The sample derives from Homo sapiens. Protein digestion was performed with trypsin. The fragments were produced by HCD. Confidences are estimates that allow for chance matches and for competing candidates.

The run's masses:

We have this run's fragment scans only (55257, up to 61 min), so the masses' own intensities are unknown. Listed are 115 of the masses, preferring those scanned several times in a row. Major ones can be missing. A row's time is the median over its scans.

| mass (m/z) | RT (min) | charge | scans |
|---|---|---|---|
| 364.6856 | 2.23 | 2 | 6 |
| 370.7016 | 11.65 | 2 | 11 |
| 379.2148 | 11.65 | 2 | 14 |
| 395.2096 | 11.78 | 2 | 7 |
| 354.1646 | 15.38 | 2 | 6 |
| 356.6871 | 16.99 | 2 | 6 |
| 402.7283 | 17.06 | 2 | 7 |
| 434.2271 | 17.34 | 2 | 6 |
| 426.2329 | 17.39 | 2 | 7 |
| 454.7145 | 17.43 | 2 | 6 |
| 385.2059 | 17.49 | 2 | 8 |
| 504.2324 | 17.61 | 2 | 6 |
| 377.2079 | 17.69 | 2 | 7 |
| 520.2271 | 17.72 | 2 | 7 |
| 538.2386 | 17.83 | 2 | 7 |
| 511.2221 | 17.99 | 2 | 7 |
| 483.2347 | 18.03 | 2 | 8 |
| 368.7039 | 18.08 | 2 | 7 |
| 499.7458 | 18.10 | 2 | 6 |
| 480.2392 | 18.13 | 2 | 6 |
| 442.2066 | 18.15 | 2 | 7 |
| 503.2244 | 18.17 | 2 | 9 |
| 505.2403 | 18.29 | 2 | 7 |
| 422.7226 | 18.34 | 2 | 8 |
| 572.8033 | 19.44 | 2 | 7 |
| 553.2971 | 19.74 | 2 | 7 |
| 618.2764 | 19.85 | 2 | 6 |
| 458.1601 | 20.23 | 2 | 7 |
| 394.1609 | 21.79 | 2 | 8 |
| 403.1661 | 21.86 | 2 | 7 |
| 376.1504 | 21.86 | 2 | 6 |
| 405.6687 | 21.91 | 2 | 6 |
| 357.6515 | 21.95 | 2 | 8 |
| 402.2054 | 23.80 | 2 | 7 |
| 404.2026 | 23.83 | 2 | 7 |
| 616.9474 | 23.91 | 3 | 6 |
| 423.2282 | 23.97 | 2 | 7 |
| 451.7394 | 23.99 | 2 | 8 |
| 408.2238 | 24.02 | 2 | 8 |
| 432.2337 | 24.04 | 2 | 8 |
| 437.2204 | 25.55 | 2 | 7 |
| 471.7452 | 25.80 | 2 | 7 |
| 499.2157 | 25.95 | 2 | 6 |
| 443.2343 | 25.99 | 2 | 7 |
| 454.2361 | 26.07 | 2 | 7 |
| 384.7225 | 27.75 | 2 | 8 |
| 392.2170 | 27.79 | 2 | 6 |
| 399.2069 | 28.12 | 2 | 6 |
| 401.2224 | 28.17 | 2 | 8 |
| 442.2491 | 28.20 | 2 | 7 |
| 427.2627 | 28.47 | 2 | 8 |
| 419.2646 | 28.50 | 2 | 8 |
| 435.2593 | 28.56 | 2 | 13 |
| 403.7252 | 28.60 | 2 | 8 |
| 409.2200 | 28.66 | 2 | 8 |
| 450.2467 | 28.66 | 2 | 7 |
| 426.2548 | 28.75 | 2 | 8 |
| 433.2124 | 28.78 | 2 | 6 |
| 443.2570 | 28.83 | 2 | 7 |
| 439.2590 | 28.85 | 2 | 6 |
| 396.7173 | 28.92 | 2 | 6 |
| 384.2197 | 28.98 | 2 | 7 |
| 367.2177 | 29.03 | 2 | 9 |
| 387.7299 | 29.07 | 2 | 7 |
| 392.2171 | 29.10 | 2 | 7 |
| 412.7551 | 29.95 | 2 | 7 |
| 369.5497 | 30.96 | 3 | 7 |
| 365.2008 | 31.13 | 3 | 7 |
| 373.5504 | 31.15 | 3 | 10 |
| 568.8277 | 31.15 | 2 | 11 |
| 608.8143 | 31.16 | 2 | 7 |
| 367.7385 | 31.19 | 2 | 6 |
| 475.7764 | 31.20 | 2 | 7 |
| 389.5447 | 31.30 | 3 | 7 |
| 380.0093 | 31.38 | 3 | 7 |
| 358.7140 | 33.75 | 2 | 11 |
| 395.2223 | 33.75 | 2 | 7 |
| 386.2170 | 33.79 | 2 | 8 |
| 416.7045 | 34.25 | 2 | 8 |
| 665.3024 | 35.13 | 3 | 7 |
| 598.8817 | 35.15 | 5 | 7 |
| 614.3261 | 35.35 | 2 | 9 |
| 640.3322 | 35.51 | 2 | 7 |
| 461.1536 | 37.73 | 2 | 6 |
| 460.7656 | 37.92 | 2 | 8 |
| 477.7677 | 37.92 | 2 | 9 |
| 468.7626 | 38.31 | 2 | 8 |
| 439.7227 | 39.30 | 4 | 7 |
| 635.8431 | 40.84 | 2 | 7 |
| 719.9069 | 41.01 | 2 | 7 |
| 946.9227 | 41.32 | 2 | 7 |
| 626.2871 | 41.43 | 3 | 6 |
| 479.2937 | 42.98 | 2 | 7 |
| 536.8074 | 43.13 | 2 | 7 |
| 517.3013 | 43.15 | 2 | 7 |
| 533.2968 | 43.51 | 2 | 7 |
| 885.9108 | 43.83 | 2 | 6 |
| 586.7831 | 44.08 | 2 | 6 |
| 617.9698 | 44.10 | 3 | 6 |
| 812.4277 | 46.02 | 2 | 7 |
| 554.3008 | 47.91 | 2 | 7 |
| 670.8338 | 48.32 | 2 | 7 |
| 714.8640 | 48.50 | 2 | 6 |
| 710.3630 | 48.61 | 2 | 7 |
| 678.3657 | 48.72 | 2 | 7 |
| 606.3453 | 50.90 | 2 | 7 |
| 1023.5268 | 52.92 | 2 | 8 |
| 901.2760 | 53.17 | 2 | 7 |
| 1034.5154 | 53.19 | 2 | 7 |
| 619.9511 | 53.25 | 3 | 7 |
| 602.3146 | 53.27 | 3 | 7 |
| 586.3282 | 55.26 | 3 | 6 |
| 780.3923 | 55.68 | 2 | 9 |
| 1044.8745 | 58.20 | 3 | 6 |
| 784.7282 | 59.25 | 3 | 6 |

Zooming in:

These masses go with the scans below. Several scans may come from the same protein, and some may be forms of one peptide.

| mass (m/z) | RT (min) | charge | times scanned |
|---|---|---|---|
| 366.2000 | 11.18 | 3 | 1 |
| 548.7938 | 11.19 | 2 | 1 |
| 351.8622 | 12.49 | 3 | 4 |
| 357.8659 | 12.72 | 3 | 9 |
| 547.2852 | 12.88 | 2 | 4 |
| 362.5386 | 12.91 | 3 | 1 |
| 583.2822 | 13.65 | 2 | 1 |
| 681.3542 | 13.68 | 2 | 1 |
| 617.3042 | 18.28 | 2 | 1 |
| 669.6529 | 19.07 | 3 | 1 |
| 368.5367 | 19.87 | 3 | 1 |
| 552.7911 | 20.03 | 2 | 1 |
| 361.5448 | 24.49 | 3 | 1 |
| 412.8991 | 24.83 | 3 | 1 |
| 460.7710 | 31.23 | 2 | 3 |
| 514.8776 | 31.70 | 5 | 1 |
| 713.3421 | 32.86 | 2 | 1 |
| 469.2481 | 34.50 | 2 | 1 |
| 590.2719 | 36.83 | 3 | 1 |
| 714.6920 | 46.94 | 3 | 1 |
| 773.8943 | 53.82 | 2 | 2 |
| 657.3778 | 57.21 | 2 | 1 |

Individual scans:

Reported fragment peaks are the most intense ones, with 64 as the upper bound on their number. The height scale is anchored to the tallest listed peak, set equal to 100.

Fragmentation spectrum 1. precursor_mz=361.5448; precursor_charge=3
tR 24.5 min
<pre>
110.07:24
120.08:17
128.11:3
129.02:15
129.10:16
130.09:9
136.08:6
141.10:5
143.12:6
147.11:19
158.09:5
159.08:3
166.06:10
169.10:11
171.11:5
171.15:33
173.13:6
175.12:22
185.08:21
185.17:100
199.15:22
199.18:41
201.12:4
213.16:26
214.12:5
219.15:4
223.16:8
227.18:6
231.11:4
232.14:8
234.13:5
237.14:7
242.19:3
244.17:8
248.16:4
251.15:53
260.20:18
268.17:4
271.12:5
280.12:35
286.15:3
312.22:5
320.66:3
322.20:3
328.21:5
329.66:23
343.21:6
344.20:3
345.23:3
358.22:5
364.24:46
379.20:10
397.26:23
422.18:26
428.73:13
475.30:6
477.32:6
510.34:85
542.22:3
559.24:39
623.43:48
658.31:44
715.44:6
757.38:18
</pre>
Assigned peaks: 175.12 (y1 +R), 559.24 (y4 +H(+15.99)AC(+57.02)), 280.12 (y4++), 658.31 (y5 +V), 329.66 (y5++), 757.38 (y6 +V), 379.20 (y6++), 428.73 (y7++ +V), 227.18 (b2 +LI), 158.09 (y1-NH3), 542.22 (y4-NH3), 199.18 (a2), 110.07 (immonium H)
Putative peptide: LIVVVH(+15.99)AC(+57.02)R, less likely
From: Extended synaptotagmin-2 (ESYT2, A0FGR8), if the peptide is right

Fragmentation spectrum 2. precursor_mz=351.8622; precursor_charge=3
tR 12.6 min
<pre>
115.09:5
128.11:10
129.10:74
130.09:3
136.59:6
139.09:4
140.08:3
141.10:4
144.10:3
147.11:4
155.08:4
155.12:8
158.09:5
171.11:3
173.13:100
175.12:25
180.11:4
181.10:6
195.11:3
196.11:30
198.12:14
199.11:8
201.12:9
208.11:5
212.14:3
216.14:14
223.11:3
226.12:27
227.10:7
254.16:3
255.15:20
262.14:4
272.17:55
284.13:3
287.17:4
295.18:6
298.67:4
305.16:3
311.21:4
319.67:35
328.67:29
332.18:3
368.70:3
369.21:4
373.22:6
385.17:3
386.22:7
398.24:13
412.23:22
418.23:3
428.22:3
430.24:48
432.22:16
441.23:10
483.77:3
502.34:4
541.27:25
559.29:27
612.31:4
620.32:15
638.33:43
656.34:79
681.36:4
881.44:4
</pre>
Assigned peaks: 175.12 (y1 +R), 272.17 (y2 +P), 136.59 (y2++), 373.22 (y3 +T), 430.24 (y4 +G), 559.29 (y5 +E), 656.34 (y6 +P), 328.67 (y6++), 483.77 (y9++ +IS(-18.01)K), 201.12 (b2 +SI), 398.24 (b4 +S(-18.01)K), 681.36 (b7 +PEG), 158.09 (y1-NH3), 254.16 (y2-H2O), 255.15 (y2-NH3), 412.23 (y4-H2O), 541.27 (y5-H2O), 638.33 (y6-H2O), 319.67 (y6-H2O++), 418.23 (y8-H2O++), 173.13 (a2), 171.11 (internal-TP-CO), 180.11 (internal-S(-18.01)K-H2O), 181.10 (internal-TP-H2O), 198.12 (internal-S(-18.01)K), 199.11 (internal-TP), 227.10 (internal-PE), 284.13 (internal-PEG), 295.18 (internal-S(-18.01)KP), 311.21 (internal-IS(-18.01)K), 385.17 (internal-PEGT)
Putative peptide: SIS(-18.01)KPEGTPR, more likely than not; else SISKPE(-18.01)GTPR, less likely

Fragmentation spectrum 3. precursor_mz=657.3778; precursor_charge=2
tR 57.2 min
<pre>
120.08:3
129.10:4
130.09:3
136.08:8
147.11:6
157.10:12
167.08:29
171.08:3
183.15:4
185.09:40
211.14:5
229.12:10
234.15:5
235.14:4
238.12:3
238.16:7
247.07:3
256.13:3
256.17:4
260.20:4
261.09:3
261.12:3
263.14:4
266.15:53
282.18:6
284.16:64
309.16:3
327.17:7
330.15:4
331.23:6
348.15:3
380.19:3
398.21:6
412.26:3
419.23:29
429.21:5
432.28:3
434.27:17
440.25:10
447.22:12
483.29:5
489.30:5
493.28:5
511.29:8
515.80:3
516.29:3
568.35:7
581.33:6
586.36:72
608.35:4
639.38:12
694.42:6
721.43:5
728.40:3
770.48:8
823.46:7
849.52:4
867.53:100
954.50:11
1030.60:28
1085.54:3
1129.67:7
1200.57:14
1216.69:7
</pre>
Assigned peaks: 147.11 (y1 +K), 260.20 (y2 +L), 331.23 (y3 +A), 432.28 (y4 +T), 489.30 (y5 +G), 586.36 (y6 +P), 770.48 (y8 +LA), 867.53 (y9 +P), 434.27 (y9++), 1030.60 (y10 +Y), 515.80 (y10++), 1129.67 (y11 +V), 1216.69 (y12 +S), 185.09 (b2 +PS), 284.16 (b3 +V), 447.22 (b4 +Y), 728.40 (b7 +PLA), 129.10 (y1-H2O), 130.09 (y1-NH3), 568.35 (y6-H2O), 639.38 (y7-H2O), 849.52 (y9-H2O), 167.08 (b2-H2O), 266.15 (b3-H2O), 429.21 (b4-H2O), 157.10 (a2), 256.17 (a3), 419.23 (a4), 183.15 (internal-PL-CO), 211.14 (internal-PL), 235.14 (internal-VY-CO), 238.12 (internal-PGT-H2O), 256.13 (internal-PGT), 261.12 (internal-YP), 263.14 (internal-VY), 282.18 (internal-PLA), 327.17 (internal-APGT), 440.25 (internal-PGTAL), 136.08 (immonium Y)
Putative peptide: PSVYPLAPGTALK, almost certain

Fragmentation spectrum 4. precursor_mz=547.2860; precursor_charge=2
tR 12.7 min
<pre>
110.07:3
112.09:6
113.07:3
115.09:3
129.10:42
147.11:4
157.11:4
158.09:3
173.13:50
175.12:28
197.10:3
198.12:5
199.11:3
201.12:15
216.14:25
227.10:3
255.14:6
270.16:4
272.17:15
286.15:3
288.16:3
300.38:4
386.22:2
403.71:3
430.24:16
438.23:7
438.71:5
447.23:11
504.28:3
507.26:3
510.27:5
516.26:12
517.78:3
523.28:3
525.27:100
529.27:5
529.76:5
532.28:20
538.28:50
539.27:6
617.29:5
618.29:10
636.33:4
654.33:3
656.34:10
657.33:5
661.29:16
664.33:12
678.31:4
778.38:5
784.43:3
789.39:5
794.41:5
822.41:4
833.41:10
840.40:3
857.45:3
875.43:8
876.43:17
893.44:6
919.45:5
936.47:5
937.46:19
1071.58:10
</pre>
Assigned peaks: 175.12 (y1 +R), 272.17 (y2 +P), 430.24 (y4 +GT), 678.31 (y6 +PE(+21.98)), 403.71 (y7++ +K), 893.44 (y8 +S), 447.23 (y8++), 201.12 (b2 +SI), 288.16 (b3 +S), 664.33 (b6 +KPE(+21.98)), 822.41 (b8 +GT), 919.45 (b9 +P), 157.11 (y1-H2O), 158.09 (y1-NH3), 255.14 (y2-NH3), 661.29 (y6-NH3), 789.39 (y7-NH3), 875.43 (y8-H2O), 876.43 (y8-NH3), 438.71 (y8-NH3++), 173.13 (a2), 636.33 (a6), 794.41 (a8), 538.28 (precursor-H2O++), 198.12 (internal-SK-H2O), 199.11 (internal-TP), 216.14 (internal-SK), 112.09 (immonium R-NH3)
Putative peptide: SISKPEGTPR and a sodium ion in place of a proton (+21.982 Da), position not fixed by the fragments, highly likely

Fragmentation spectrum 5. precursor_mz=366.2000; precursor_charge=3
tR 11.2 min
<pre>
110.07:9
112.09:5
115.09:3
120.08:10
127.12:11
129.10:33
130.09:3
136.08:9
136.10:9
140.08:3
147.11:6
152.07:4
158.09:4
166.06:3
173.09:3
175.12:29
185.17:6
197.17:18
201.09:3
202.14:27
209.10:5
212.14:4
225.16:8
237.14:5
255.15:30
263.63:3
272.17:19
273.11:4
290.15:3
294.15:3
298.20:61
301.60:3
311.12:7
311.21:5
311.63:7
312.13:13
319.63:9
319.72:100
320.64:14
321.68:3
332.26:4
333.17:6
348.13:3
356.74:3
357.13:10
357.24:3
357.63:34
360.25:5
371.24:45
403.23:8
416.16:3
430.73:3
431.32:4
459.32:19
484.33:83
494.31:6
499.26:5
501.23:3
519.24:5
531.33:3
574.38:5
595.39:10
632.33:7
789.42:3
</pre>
Assigned peaks: 175.12 (y1 +R), 290.15 (y2 +D), 403.23 (y3 +L), 531.33 (y4 +K), 789.42 (y6 +EE), 430.73 (y7++ +A), 499.26 (y8++ +H), 333.17 (y8+++), 237.14 (b2 +VH), 158.09 (y1-NH3), 321.68 (y5-H2O++), 110.07 (immonium H), 112.09 (immonium R-NH3)
Putative peptide: VHAEEKLDR, highly likely
From: Transforming acidic coiled-coil-containing protein 2 (TACC2, O95359)

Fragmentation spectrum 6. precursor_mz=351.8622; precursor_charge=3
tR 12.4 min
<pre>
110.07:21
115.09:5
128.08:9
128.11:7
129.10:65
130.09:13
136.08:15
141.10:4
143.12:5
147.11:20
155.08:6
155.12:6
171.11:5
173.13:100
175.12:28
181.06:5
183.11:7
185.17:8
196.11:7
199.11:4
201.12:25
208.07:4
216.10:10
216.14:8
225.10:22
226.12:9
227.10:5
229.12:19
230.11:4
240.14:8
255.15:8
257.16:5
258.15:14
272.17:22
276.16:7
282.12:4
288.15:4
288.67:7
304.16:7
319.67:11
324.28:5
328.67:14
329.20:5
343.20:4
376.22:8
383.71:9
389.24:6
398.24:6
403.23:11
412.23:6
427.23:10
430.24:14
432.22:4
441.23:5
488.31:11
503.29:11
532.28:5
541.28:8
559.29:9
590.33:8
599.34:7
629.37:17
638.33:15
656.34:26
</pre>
Assigned peaks: no ion series assigned
Putative peptide: unidentified

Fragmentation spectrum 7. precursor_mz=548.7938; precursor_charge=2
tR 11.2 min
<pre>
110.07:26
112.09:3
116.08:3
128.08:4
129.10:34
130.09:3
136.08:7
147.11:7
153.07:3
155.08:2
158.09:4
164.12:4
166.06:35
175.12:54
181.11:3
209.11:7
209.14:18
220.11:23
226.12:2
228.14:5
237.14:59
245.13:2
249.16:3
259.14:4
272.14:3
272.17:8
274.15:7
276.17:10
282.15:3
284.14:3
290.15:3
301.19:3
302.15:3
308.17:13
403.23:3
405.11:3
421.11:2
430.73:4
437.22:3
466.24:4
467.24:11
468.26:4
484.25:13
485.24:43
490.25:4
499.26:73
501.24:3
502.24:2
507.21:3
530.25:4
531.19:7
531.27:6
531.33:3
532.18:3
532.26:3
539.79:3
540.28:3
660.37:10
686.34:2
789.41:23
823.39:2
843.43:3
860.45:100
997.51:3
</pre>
Same neutral mass as scan 5, at another charge and at about the same time. The peaks in common include scan 5's b2, y1, y2, y3, y4, y6, y7++ and y8++.
Assigned peaks: 175.12 (y1 +R), 290.15 (y2 +D), 403.23 (y3 +L), 531.33 (y4 +K), 660.37 (y5 +E), 789.41 (y6 +E), 860.45 (y7 +A), 430.73 (y7++), 997.51 (y8 +H), 499.26 (y8++), 237.14 (b2 +VH), 308.17 (b3 +A), 437.22 (b4 +E), 158.09 (y1-NH3), 272.14 (y2-H2O), 843.43 (y7-NH3), 490.25 (y8-H2O++), 209.14 (a2), 539.79 (precursor-H2O++), 540.28 (precursor-NH3++), 110.07 (immonium H), 112.09 (immonium R-NH3)
Putative peptide: VHAEEKLDR, almost certain
From: Transforming acidic coiled-coil-containing protein 2 (TACC2, O95359)

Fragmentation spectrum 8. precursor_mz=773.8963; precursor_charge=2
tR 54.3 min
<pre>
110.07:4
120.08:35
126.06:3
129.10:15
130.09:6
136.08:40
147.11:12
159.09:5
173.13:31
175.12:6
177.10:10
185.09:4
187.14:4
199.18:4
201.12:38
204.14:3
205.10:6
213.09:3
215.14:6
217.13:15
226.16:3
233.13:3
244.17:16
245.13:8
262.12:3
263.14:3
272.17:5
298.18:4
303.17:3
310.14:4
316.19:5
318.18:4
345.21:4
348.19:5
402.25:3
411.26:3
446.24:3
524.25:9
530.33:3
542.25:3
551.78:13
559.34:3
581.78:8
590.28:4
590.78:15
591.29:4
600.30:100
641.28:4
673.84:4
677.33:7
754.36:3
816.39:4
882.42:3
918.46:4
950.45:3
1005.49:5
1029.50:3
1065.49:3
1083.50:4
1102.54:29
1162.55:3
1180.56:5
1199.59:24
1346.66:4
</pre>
Assigned peaks: 147.11 (y1 +K), 318.18 (y3 +GN), 446.24 (y4 +Q), 918.46 (y8), 1005.49 (y9 +S), 1102.54 (y10 +P), 551.78 (y10++), 1199.59 (y11 +P), 600.30 (y11++), 1346.66 (y12 +F), 673.84 (y12++), 201.12 (b2 +TV), 348.19 (b3 +F), 129.10 (y1-H2O), 130.09 (y1-NH3), 591.29 (y11-H2O++), 173.13 (a2), 185.09 (internal-PS), 217.13 (internal-FP-CO), 245.13 (internal-FP), 641.28 (internal-PPSTEE), 120.08 (immonium F)
Putative peptide: TVFPPSTEELQGNK, almost certain

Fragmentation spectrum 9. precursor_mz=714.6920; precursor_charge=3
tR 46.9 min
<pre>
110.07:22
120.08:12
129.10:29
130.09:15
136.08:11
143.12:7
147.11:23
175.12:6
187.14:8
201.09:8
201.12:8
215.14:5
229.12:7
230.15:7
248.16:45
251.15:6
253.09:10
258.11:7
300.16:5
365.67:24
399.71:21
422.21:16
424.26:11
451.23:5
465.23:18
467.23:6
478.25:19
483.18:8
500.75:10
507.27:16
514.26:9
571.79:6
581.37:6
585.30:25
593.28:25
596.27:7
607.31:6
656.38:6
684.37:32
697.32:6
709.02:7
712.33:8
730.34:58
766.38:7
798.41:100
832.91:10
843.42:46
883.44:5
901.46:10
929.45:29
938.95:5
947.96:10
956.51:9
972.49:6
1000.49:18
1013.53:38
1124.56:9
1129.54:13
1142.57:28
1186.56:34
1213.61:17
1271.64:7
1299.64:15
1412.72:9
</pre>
Assigned peaks: 147.11 (y1 +K), 248.16 (y2 +T), 478.25 (y4 +TE), 593.28 (y5 +D), 730.34 (y6 +H), 365.67 (y6++), 843.42 (y7 +I), 422.21 (y7++), 956.51 (y8 +I), 1013.53 (y9 +G), 507.27 (y9++), 1142.57 (y10 +E), 571.79 (y10++), 1213.61 (y11 +A), 607.31 (y11++), 514.26 (b4), 585.30 (b5 +A), 684.37 (b6 +V), 798.41 (b7 +N), 399.71 (b7++), 929.45 (b8 +M), 465.23 (b8++), 1000.49 (b9 +A), 500.75 (b9++), 1129.54 (b10 +E), 1186.56 (b11 +G), 1299.64 (b12 +I), 1412.72 (b13 +I), 832.91 (b15++ +HD), 883.44 (b16++ +T), 947.96 (b17++ +E), 129.10 (y1-H2O), 130.09 (y1-NH3), 230.15 (y2-H2O), 712.33 (y6-H2O), 1124.56 (y10-H2O), 938.95 (b17-H2O++), 656.38 (a6), 901.46 (a8), 972.49 (a9), 1271.64 (a12), 709.02 (precursor-NH3+++), 201.09 (internal-EA), 201.12 (internal-VE-CO), 229.12 (internal-VE), 251.15 (internal-IH), 253.09 (internal-HD), 258.11 (internal-AEG), 300.16 (internal-VEA), 467.23 (internal-IHDT), 483.18 (internal-HDTE), 110.07 (immonium H)
Putative peptide: ERVEAVNMAEGIIHDTETK, almost certain
From: Stress-70 protein, mitochondrial (HSPA9, P38646)

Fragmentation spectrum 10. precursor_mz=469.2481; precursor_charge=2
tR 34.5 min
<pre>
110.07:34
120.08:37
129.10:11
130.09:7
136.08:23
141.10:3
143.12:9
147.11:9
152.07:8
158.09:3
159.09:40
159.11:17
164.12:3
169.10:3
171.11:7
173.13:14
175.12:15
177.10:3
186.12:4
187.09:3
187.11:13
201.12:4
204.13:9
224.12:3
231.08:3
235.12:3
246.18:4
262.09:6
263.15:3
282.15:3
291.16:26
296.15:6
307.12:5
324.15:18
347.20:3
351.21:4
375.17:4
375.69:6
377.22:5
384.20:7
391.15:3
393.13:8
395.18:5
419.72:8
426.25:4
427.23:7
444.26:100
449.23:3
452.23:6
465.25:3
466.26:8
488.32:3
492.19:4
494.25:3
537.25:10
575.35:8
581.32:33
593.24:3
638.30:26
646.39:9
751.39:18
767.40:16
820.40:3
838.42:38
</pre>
Assigned peaks: 147.11 (y1 +K), 246.18 (y2 +V), 377.22 (y3 +M), 537.25 (y4 +C(+57.02)), 638.30 (y5 +T), 751.39 (y6 +I), 838.42 (y7 +S), 187.11 (b2 +VS), 129.10 (y1-H2O), 130.09 (y1-NH3), 820.40 (y7-H2O), 169.10 (b2-H2O), 159.11 (a2), 375.17 (internal-ITC(+57.02)), 391.15 (internal-C(+57.02)MV), 393.13 (internal-TC(+57.02)M), 492.19 (internal-TC(+57.02)MV)
Putative peptide: VSITC(+57.02)MVK, almost certain

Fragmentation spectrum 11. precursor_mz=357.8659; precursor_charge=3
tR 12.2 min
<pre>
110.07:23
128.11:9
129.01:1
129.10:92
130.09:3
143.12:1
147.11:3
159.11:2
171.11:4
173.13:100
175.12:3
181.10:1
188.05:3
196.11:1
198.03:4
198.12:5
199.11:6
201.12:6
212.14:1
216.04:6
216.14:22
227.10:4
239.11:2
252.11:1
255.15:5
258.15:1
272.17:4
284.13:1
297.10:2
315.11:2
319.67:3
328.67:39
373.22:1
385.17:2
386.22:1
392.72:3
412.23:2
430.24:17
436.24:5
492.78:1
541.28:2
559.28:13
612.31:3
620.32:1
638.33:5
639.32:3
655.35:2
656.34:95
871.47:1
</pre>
Relative to scan 4, this peptide measures about 21.98 Da lighter. Shared peaks include scan 4's b2, y1, y2 and y4. Shifted by that mass, divided by the ion's charge: scan 4's y6 to 656.34, y7++ to 392.72, y8 to 871.47, y8++ to 436.24.
Assigned peaks: 175.12 (y1 +R), 272.17 (y2 +P), 373.22 (y3 +T), 430.24 (y4 +G), 559.28 (y5 +E), 656.34 (y6 +P), 328.67 (y6++), 392.72 (y7++ +K), 871.47 (y8 +S), 436.24 (y8++), 492.78 (y9++ +I), 201.12 (b2 +SI), 255.15 (y2-NH3), 412.23 (y4-H2O), 541.28 (y5-H2O), 638.33 (y6-H2O), 319.67 (y6-H2O++), 173.13 (a2), 171.11 (internal-TP-CO), 181.10 (internal-TP-H2O), 198.12 (internal-SK-H2O), 199.11 (internal-TP), 216.14 (internal-SK), 227.10 (internal-PE), 284.13 (internal-PEG), 385.17 (internal-PEGT)
Putative peptide: SISKPEGTPR, almost certain

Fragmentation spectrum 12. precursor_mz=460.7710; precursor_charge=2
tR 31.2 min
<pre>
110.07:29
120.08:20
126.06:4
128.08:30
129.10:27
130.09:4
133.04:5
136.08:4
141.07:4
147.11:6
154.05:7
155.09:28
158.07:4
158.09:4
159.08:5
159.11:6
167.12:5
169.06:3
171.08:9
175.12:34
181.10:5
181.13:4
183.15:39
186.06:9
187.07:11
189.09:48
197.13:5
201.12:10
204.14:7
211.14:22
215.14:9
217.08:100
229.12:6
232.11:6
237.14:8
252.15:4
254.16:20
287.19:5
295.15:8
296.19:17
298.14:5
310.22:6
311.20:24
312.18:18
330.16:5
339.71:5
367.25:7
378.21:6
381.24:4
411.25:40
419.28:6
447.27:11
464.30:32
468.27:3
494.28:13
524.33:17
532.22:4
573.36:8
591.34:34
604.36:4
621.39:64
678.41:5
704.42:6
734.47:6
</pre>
Assigned peaks: 175.12 (y1 +R), 312.18 (y2 +H), 411.25 (y3 +V), 524.33 (y4 +I), 621.39 (y5 +P), 311.20 (y5++), 734.47 (y6 +L), 187.07 (b1 +(+57.02)-E), 158.09 (y1-NH3), 295.15 (y2-NH3), 254.16 (y4-NH3++), 604.36 (y5-NH3), 159.08 (a1), 310.22 (internal-PIV), 447.27 (internal-PIVH), 110.07 (immonium H)
Putative peptide: (+57.02)-ELPIVHR, highly likely

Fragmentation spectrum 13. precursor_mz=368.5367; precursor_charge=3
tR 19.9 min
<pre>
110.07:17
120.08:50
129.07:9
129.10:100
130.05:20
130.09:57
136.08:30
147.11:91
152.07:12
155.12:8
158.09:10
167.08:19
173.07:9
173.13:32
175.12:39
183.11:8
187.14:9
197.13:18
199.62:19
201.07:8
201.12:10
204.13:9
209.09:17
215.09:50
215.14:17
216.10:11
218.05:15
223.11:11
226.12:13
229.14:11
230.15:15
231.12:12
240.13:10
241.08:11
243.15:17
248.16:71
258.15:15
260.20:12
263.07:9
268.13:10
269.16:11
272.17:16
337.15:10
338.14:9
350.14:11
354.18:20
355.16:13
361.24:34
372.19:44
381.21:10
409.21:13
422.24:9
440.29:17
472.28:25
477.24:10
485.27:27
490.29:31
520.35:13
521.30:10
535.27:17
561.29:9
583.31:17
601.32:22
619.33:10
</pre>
Assigned peaks: 147.11 (y1 +K), 248.16 (y2 +T), 361.24 (y3 +L), 490.29 (y4 +E), 619.33 (y5 +E), 243.15 (b2 +NK), 372.19 (b3 +E), 485.27 (b4 +I), 129.10 (y1-H2O), 130.09 (y1-NH3), 230.15 (y2-H2O), 472.28 (y4-H2O), 601.32 (y5-H2O), 226.12 (b2-NH3), 354.18 (b3-H2O), 355.16 (b3-NH3)
Putative peptide: NKEIEELTK, almost certain
From: Transforming acidic coiled-coil-containing protein 2 (TACC2, O95359)

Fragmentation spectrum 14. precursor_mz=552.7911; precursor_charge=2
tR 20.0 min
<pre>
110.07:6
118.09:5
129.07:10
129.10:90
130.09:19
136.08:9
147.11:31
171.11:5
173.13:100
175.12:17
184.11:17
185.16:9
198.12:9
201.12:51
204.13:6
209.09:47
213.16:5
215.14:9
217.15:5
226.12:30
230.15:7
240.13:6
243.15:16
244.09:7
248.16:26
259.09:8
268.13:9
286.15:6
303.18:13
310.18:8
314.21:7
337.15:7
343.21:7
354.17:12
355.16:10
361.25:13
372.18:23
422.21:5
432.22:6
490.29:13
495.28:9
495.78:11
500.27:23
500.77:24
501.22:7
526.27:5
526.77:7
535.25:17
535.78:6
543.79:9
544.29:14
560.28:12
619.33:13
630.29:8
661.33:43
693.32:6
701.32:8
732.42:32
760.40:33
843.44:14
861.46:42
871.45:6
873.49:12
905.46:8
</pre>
Assigned peaks: 147.11 (y1 +K), 248.16 (y2 +T), 361.25 (y3 +L), 490.29 (y4 +E), 619.33 (y5 +E), 732.42 (y6 +I), 861.46 (y7 +E), 495.28 (y8++ +K), 243.15 (b2 +NK), 129.10 (y1-H2O), 130.09 (y1-NH3), 230.15 (y2-H2O), 843.44 (y7-H2O), 226.12 (b2-NH3), 355.16 (b3-NH3), 543.79 (precursor-NH3++), 500.27 (internal-KEIE), 501.22 (internal-EIEE), 495.78 (y8++ isotope), 544.29 (precursor-NH3++ isotope)
Putative peptide: NKEIEELTK selected as M+1, highly likely
From: Transforming acidic coiled-coil-containing protein 2 (TACC2, O95359)

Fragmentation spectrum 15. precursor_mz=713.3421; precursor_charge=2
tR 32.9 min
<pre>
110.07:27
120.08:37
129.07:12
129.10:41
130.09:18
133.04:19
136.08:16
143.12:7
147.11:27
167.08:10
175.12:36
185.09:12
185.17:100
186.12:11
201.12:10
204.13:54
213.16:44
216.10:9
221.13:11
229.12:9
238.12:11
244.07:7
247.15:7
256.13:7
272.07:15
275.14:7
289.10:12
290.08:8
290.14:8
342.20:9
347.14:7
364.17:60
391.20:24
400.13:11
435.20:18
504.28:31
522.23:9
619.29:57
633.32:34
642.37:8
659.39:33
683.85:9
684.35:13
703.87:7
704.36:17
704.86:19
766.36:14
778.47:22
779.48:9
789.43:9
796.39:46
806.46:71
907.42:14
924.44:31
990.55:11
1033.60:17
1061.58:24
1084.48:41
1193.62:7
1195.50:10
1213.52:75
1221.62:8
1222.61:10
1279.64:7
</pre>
Assigned peaks: 175.12 (y1 +R), 290.14 (y2 +D), 391.20 (y3 +T), 504.28 (y4 +L), 633.32 (y5 +E), 796.39 (y6 +Y), 924.44 (y7 +Q), 1084.48 (y8 +C(+57.02)), 1213.52 (y9 +E), 213.16 (b2 +LV), 342.20 (b3 +E), 907.42 (y7-NH3), 1195.50 (y9-H2O), 185.17 (a2), 133.04 (immonium C(cam)), 136.08 (immonium Y)
Putative peptide: LVEC(+57.02)QYELTDR, almost certain
From: ARF GTPase-activating protein GIT1 (GIT1, Q9Y2X7)

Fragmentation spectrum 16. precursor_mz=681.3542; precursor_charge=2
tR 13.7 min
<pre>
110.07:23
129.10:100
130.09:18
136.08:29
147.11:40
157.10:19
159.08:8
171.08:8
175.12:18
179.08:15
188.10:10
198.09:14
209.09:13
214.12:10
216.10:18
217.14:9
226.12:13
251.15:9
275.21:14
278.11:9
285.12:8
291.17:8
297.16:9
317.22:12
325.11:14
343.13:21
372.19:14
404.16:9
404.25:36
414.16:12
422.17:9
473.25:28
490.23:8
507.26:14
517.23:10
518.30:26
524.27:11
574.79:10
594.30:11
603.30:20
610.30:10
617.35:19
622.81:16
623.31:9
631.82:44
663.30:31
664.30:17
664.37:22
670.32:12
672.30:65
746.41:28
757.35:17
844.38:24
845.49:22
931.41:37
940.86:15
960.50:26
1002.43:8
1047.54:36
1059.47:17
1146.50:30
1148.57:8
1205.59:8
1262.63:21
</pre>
Assigned peaks: 147.11 (y1 +K), 275.21 (y2 +K), 404.25 (y3 +E), 518.30 (y4 +N), 617.35 (y5 +V), 746.41 (y6 +E), 845.49 (y7 +V), 960.50 (y8 +D), 1047.54 (y9 +S), 524.27 (y9++), 1148.57 (y10 +T), 574.79 (y10++), 1205.59 (y11 +G), 603.30 (y11++), 1262.63 (y12 +G), 631.82 (y12++), 157.10 (b2 +VG), 214.12 (b3 +G), 517.23 (b6 +TSD), 130.09 (y1-NH3), 594.30 (y11-H2O++), 622.81 (y12-H2O++), 623.31 (y12-NH3++), 297.16 (b4-H2O), 129.10 (a2), 159.08 (internal-GT), 198.09 (internal-GGT-H2O), 216.10 (internal-GGT)
Putative peptide: VGGTSDVEVNEKK, almost certain
From: 60 kDa heat shock protein, mitochondrial (HSPD1, P10809)

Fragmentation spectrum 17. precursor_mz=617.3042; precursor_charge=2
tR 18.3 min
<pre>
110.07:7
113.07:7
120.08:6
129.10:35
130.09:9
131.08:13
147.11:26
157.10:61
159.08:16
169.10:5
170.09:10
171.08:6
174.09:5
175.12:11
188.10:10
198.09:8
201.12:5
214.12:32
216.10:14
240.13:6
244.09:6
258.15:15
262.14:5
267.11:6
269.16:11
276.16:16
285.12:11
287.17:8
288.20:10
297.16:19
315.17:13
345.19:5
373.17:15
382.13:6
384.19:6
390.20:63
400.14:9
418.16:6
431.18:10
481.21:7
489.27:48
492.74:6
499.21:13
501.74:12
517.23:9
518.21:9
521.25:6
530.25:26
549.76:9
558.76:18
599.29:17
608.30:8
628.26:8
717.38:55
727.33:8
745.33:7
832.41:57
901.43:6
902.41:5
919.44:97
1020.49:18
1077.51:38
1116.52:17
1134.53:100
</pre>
Relative to scan 16, this peptide measures about 128.10 Da lighter. The peaks in common include scan 16's b2, b3, b6 and y1. Shifted by that mass: that scan's y3 to 276.16 (y2 here), y4 to 390.20 (y3 here), y7 to 717.38 (y6 here), y8 to 832.41 (y7 here), y9 to 919.44 (y8 here).
Assigned peaks: 147.11 (y1 +K), 276.16 (y2 +E), 390.20 (y3 +N), 489.27 (y4 +V), 717.38 (y6 +VE), 832.41 (y7 +D), 919.44 (y8 +S), 1020.49 (y9 +T), 1077.51 (y10 +G), 1134.53 (y11 +G), 157.10 (b2 +VG), 214.12 (b3 +G), 315.17 (b4 +T), 517.23 (b6 +SD), 745.33 (b8 +VE), 130.09 (y1-NH3), 258.15 (y2-H2O), 373.17 (y3-NH3), 901.43 (y8-H2O), 902.41 (y8-NH3), 501.74 (y9-H2O++), 530.25 (y10-H2O++), 1116.52 (y11-H2O), 558.76 (y11-H2O++), 297.16 (b4-H2O), 384.19 (b5-H2O), 499.21 (b6-H2O), 727.33 (b8-H2O), 129.10 (a2), 287.17 (a4), 608.30 (precursor-H2O++), 131.08 (internal-GT-CO), 159.08 (internal-GT), 198.09 (internal-GGT-H2O), 216.10 (internal-GGT), 244.09 (internal-NE), 431.18 (internal-SDVE)
Putative peptide: VGGTSDVEVNEK, almost certain
From: 60 kDa heat shock protein, mitochondrial (HSPD1, P10809)

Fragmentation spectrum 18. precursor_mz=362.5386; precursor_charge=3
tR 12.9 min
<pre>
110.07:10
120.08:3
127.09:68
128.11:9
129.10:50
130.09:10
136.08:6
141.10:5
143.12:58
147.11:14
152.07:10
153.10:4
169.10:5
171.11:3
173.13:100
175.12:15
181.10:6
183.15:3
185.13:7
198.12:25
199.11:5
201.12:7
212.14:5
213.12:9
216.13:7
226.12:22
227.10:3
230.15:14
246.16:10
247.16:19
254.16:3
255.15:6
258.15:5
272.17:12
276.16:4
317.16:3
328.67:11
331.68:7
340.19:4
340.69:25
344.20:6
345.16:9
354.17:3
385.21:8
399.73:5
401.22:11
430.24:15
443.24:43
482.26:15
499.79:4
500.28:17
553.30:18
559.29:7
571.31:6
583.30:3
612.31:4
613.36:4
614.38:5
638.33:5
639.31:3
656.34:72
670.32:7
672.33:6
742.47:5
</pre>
Relative to scan 11, this peptide measures about 14.02 Da heavier. Shared peaks include scan 11's b2, y1, y2, y4, y5, y6 and y6++. Moved by the same mass, divided by the ion's charge: that scan's y7++ to 399.73, y8++ to 443.24, y9++ to 499.79.
Assigned peaks: 175.12 (y1 +R), 272.17 (y2 +P), 430.24 (y4 +GT), 559.29 (y5 +E), 656.34 (y6 +P), 328.67 (y6++), 399.73 (y7++ +K(+14.02)), 443.24 (y8++ +S), 499.79 (y9++ +I), 201.12 (b2 +SI), 254.16 (y2-H2O), 255.15 (y2-NH3), 638.33 (y6-H2O), 639.31 (y6-NH3), 173.13 (a2)
Putative peptide: SISK(+14.02)PEGTPR, highly likely

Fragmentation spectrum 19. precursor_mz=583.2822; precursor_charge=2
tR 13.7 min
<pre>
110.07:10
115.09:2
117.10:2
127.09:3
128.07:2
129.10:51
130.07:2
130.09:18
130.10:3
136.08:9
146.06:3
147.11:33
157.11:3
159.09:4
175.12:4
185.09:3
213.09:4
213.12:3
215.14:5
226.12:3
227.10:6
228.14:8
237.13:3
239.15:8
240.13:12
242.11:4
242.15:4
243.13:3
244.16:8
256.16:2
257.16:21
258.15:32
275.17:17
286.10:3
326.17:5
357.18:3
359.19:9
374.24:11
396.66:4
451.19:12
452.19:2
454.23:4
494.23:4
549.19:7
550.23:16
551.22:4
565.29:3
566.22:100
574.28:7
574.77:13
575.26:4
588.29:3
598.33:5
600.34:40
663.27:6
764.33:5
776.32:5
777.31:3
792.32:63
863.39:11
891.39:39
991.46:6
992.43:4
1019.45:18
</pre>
Assigned peaks: no ion series assigned
Putative peptide: no reliable match

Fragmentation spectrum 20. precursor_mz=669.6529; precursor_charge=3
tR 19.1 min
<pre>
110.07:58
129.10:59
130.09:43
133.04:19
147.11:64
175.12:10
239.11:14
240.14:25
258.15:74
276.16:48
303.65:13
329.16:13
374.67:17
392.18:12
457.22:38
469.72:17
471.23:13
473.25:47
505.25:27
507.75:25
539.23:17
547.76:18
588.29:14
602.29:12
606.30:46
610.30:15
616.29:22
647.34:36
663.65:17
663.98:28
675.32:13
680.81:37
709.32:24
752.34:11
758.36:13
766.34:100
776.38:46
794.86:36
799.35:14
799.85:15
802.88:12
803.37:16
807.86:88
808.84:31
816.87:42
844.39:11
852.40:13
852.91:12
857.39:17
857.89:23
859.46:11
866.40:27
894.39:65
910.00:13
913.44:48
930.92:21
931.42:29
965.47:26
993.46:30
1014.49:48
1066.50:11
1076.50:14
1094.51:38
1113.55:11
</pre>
Assigned peaks: 147.11 (y1 +K), 276.16 (y2 +E), 647.34 (y6), 776.38 (y7 +E), 913.44 (y8 +H), 457.22 (y8++), 1014.49 (y9 +T), 507.75 (y9++), 1113.55 (y10 +V), 505.25 (b4), 606.30 (b5 +T), 303.65 (b5++), 766.34 (b6 +C(+57.02)), 894.39 (b7 +Q), 993.46 (b8 +V), 1094.51 (b9 +T), 547.76 (b9++), 616.29 (b10++ +H), 680.81 (b11++ +E), 709.32 (b12++ +G), 816.87 (b14++ +NT), 866.40 (b15++ +V), 930.92 (b16++ +E), 129.10 (y1-H2O), 130.09 (y1-NH3), 258.15 (y2-H2O), 588.29 (b5-H2O), 374.67 (b6-H2O++), 1076.50 (b9-H2O), 807.86 (b14-H2O++), 857.39 (b15-H2O++), 965.47 (a8), 663.65 (precursor-H2O+++), 663.98 (precursor-NH3+++), 239.11 (internal-TH), 110.07 (immonium H), 133.04 (immonium C(cam)), 857.89 (b15-H2O++ isotope), 931.42 (b16++ isotope)
Putative peptide: RNSFTC(+57.02)QVTHEGNTVEK, almost certain

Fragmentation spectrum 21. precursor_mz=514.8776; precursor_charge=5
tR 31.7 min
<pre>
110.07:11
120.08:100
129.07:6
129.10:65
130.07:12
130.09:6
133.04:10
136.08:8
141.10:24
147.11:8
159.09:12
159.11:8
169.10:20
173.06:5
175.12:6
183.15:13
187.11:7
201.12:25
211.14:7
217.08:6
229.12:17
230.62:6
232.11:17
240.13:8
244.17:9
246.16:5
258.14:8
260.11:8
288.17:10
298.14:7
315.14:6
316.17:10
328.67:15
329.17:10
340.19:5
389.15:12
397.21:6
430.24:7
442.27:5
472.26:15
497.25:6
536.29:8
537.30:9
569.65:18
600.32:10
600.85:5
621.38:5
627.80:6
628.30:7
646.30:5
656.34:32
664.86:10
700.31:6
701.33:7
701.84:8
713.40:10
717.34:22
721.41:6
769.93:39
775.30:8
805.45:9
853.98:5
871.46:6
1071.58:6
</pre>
Against scan 11, this peptide measures about 1498.78 Da heavier. The peaks in common include scan 11's y1, y4, y6, y6++ and y8.
Assigned peaks: 175.12 (y1 +R), 430.24 (y4 +GTP), 656.34 (y6 +PE), 328.67 (y6++), 871.46 (y8 +SK), 1071.58 (y10 +SI), 536.29 (y10++), 664.86 (y12++ +EK), 721.41 (y13++ +I), 769.93 (y14++ +P), 805.45 (y15++ +A), 537.30 (y15+++), 853.98 (y16++ +P), 569.65 (y16+++), 646.30 (b6), 717.34 (b7 +A), 315.14 (b6-NH3++), 700.31 (b7-NH3), 133.04 (a1), 129.07 (internal-GA), 141.10 (internal-PA-CO), 169.10 (internal-PA), 183.15 (internal-PI-CO), 201.12 (internal-SI), 211.14 (internal-PI), 240.13 (internal-EK-H2O), 258.14 (internal-EK), 316.17 (internal-AFP), 340.19 (internal-PIE), 120.08 (immonium F)
Putative peptide: C(+57.02)KVNSGAFPAPIEKSISKPEGTPR, almost certain

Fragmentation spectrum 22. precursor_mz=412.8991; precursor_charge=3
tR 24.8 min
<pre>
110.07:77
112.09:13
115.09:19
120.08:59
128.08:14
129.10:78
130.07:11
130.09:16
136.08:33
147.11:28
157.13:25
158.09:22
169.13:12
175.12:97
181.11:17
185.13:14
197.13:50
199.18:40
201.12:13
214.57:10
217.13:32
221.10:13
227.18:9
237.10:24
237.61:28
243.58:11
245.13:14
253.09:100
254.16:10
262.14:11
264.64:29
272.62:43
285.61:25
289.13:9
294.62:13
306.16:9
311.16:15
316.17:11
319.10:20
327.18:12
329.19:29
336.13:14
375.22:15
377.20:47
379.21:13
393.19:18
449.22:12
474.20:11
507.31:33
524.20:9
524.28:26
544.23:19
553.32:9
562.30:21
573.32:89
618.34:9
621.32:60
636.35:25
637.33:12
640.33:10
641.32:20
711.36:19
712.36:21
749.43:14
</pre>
Assigned peaks: 147.11 (y1 +K), 507.31 (y4 +GFR), 254.16 (y4++), 636.35 (y5 +E), 749.43 (y6 +L), 375.22 (y6++), 553.32 (y9++ +KEV), 129.10 (y1-H2O), 130.09 (y1-NH3), 217.13 (y3-NH3++), 618.34 (y5-H2O), 112.09 (immonium R-NH3), 120.08 (immonium F)
Putative peptide: MKEVLEGFRK, almost certain
From: Transforming acidic coiled-coil-containing protein 2 (TACC2, O95359)

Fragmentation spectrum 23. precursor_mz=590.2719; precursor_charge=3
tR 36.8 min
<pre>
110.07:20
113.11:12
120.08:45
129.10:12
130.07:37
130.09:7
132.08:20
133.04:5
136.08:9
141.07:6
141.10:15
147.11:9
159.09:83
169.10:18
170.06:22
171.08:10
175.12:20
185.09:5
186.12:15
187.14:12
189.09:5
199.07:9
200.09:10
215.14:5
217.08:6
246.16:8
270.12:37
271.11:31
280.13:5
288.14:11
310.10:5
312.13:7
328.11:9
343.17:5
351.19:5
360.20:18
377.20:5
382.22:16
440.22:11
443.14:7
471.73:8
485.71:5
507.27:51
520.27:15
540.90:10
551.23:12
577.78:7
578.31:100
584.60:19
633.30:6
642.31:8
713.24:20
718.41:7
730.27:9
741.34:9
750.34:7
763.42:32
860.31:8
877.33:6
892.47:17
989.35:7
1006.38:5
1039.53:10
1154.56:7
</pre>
Assigned peaks: no ion series assigned
Putative peptide: unidentified

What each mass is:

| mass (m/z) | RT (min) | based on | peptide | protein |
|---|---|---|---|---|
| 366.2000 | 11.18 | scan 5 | VHAEEKLDR | TACC2 |
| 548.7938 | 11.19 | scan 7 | VHAEEKLDR | TACC2 |
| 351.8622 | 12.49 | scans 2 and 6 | SIS(-18.01)KPEGTPR (site uncertain) | - |
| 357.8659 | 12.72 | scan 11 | SISKPEGTPR | - |
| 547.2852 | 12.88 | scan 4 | SISKPEGTPR + a sodium ion in place of a proton (+21.982 Da) (site open) | - |
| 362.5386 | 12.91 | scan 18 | SISK(+14.02)PEGTPR | - |
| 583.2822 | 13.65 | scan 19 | unknown | - |
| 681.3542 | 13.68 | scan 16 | VGGTSDVEVNEKK | HSPD1 |
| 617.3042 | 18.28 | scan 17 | VGGTSDVEVNEK | HSPD1 |
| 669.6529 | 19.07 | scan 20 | RNSFTC(+57.02)QVTHEGNTVEK | - |
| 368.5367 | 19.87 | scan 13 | NKEIEELTK | TACC2 |
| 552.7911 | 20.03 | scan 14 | NKEIEELTK selected as M+1 | TACC2 |
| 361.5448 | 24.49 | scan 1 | LIVVVH(+15.99)AC(+57.02)R (only a guess) | ESYT2, if the peptide is right |
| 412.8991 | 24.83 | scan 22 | MKEVLEGFRK | TACC2 |
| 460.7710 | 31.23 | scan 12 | (+57.02)-ELPIVHR | - |
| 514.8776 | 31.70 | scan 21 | C(+57.02)KVNSGAFPAPIEKSISKPEGTPR | - |
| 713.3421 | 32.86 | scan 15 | LVEC(+57.02)QYELTDR | GIT1 |
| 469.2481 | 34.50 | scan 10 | VSITC(+57.02)MVK | - |
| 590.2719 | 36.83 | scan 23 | unknown | - |
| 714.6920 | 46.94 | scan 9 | ERVEAVNMAEGIIHDTETK | HSPA9 |
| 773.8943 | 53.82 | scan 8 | TVFPPSTEELQGNK | - |
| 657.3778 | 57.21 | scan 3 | PSVYPLAPGTALK | - |

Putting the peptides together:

- Scans 5, 7, 13, 14 and 22: 3 peptides of Transforming acidic coiled-coil-containing protein 2 (TACC2, O95359). These scans cover residues 2842-2851, 2879-2887 and 2928-2936 of its 2948 residues.
- Scans 16 and 17: 2 peptides of 60 kDa heat shock protein, mitochondrial (HSPD1, P10809). These scans cover residues 406-418 of its 573 residues.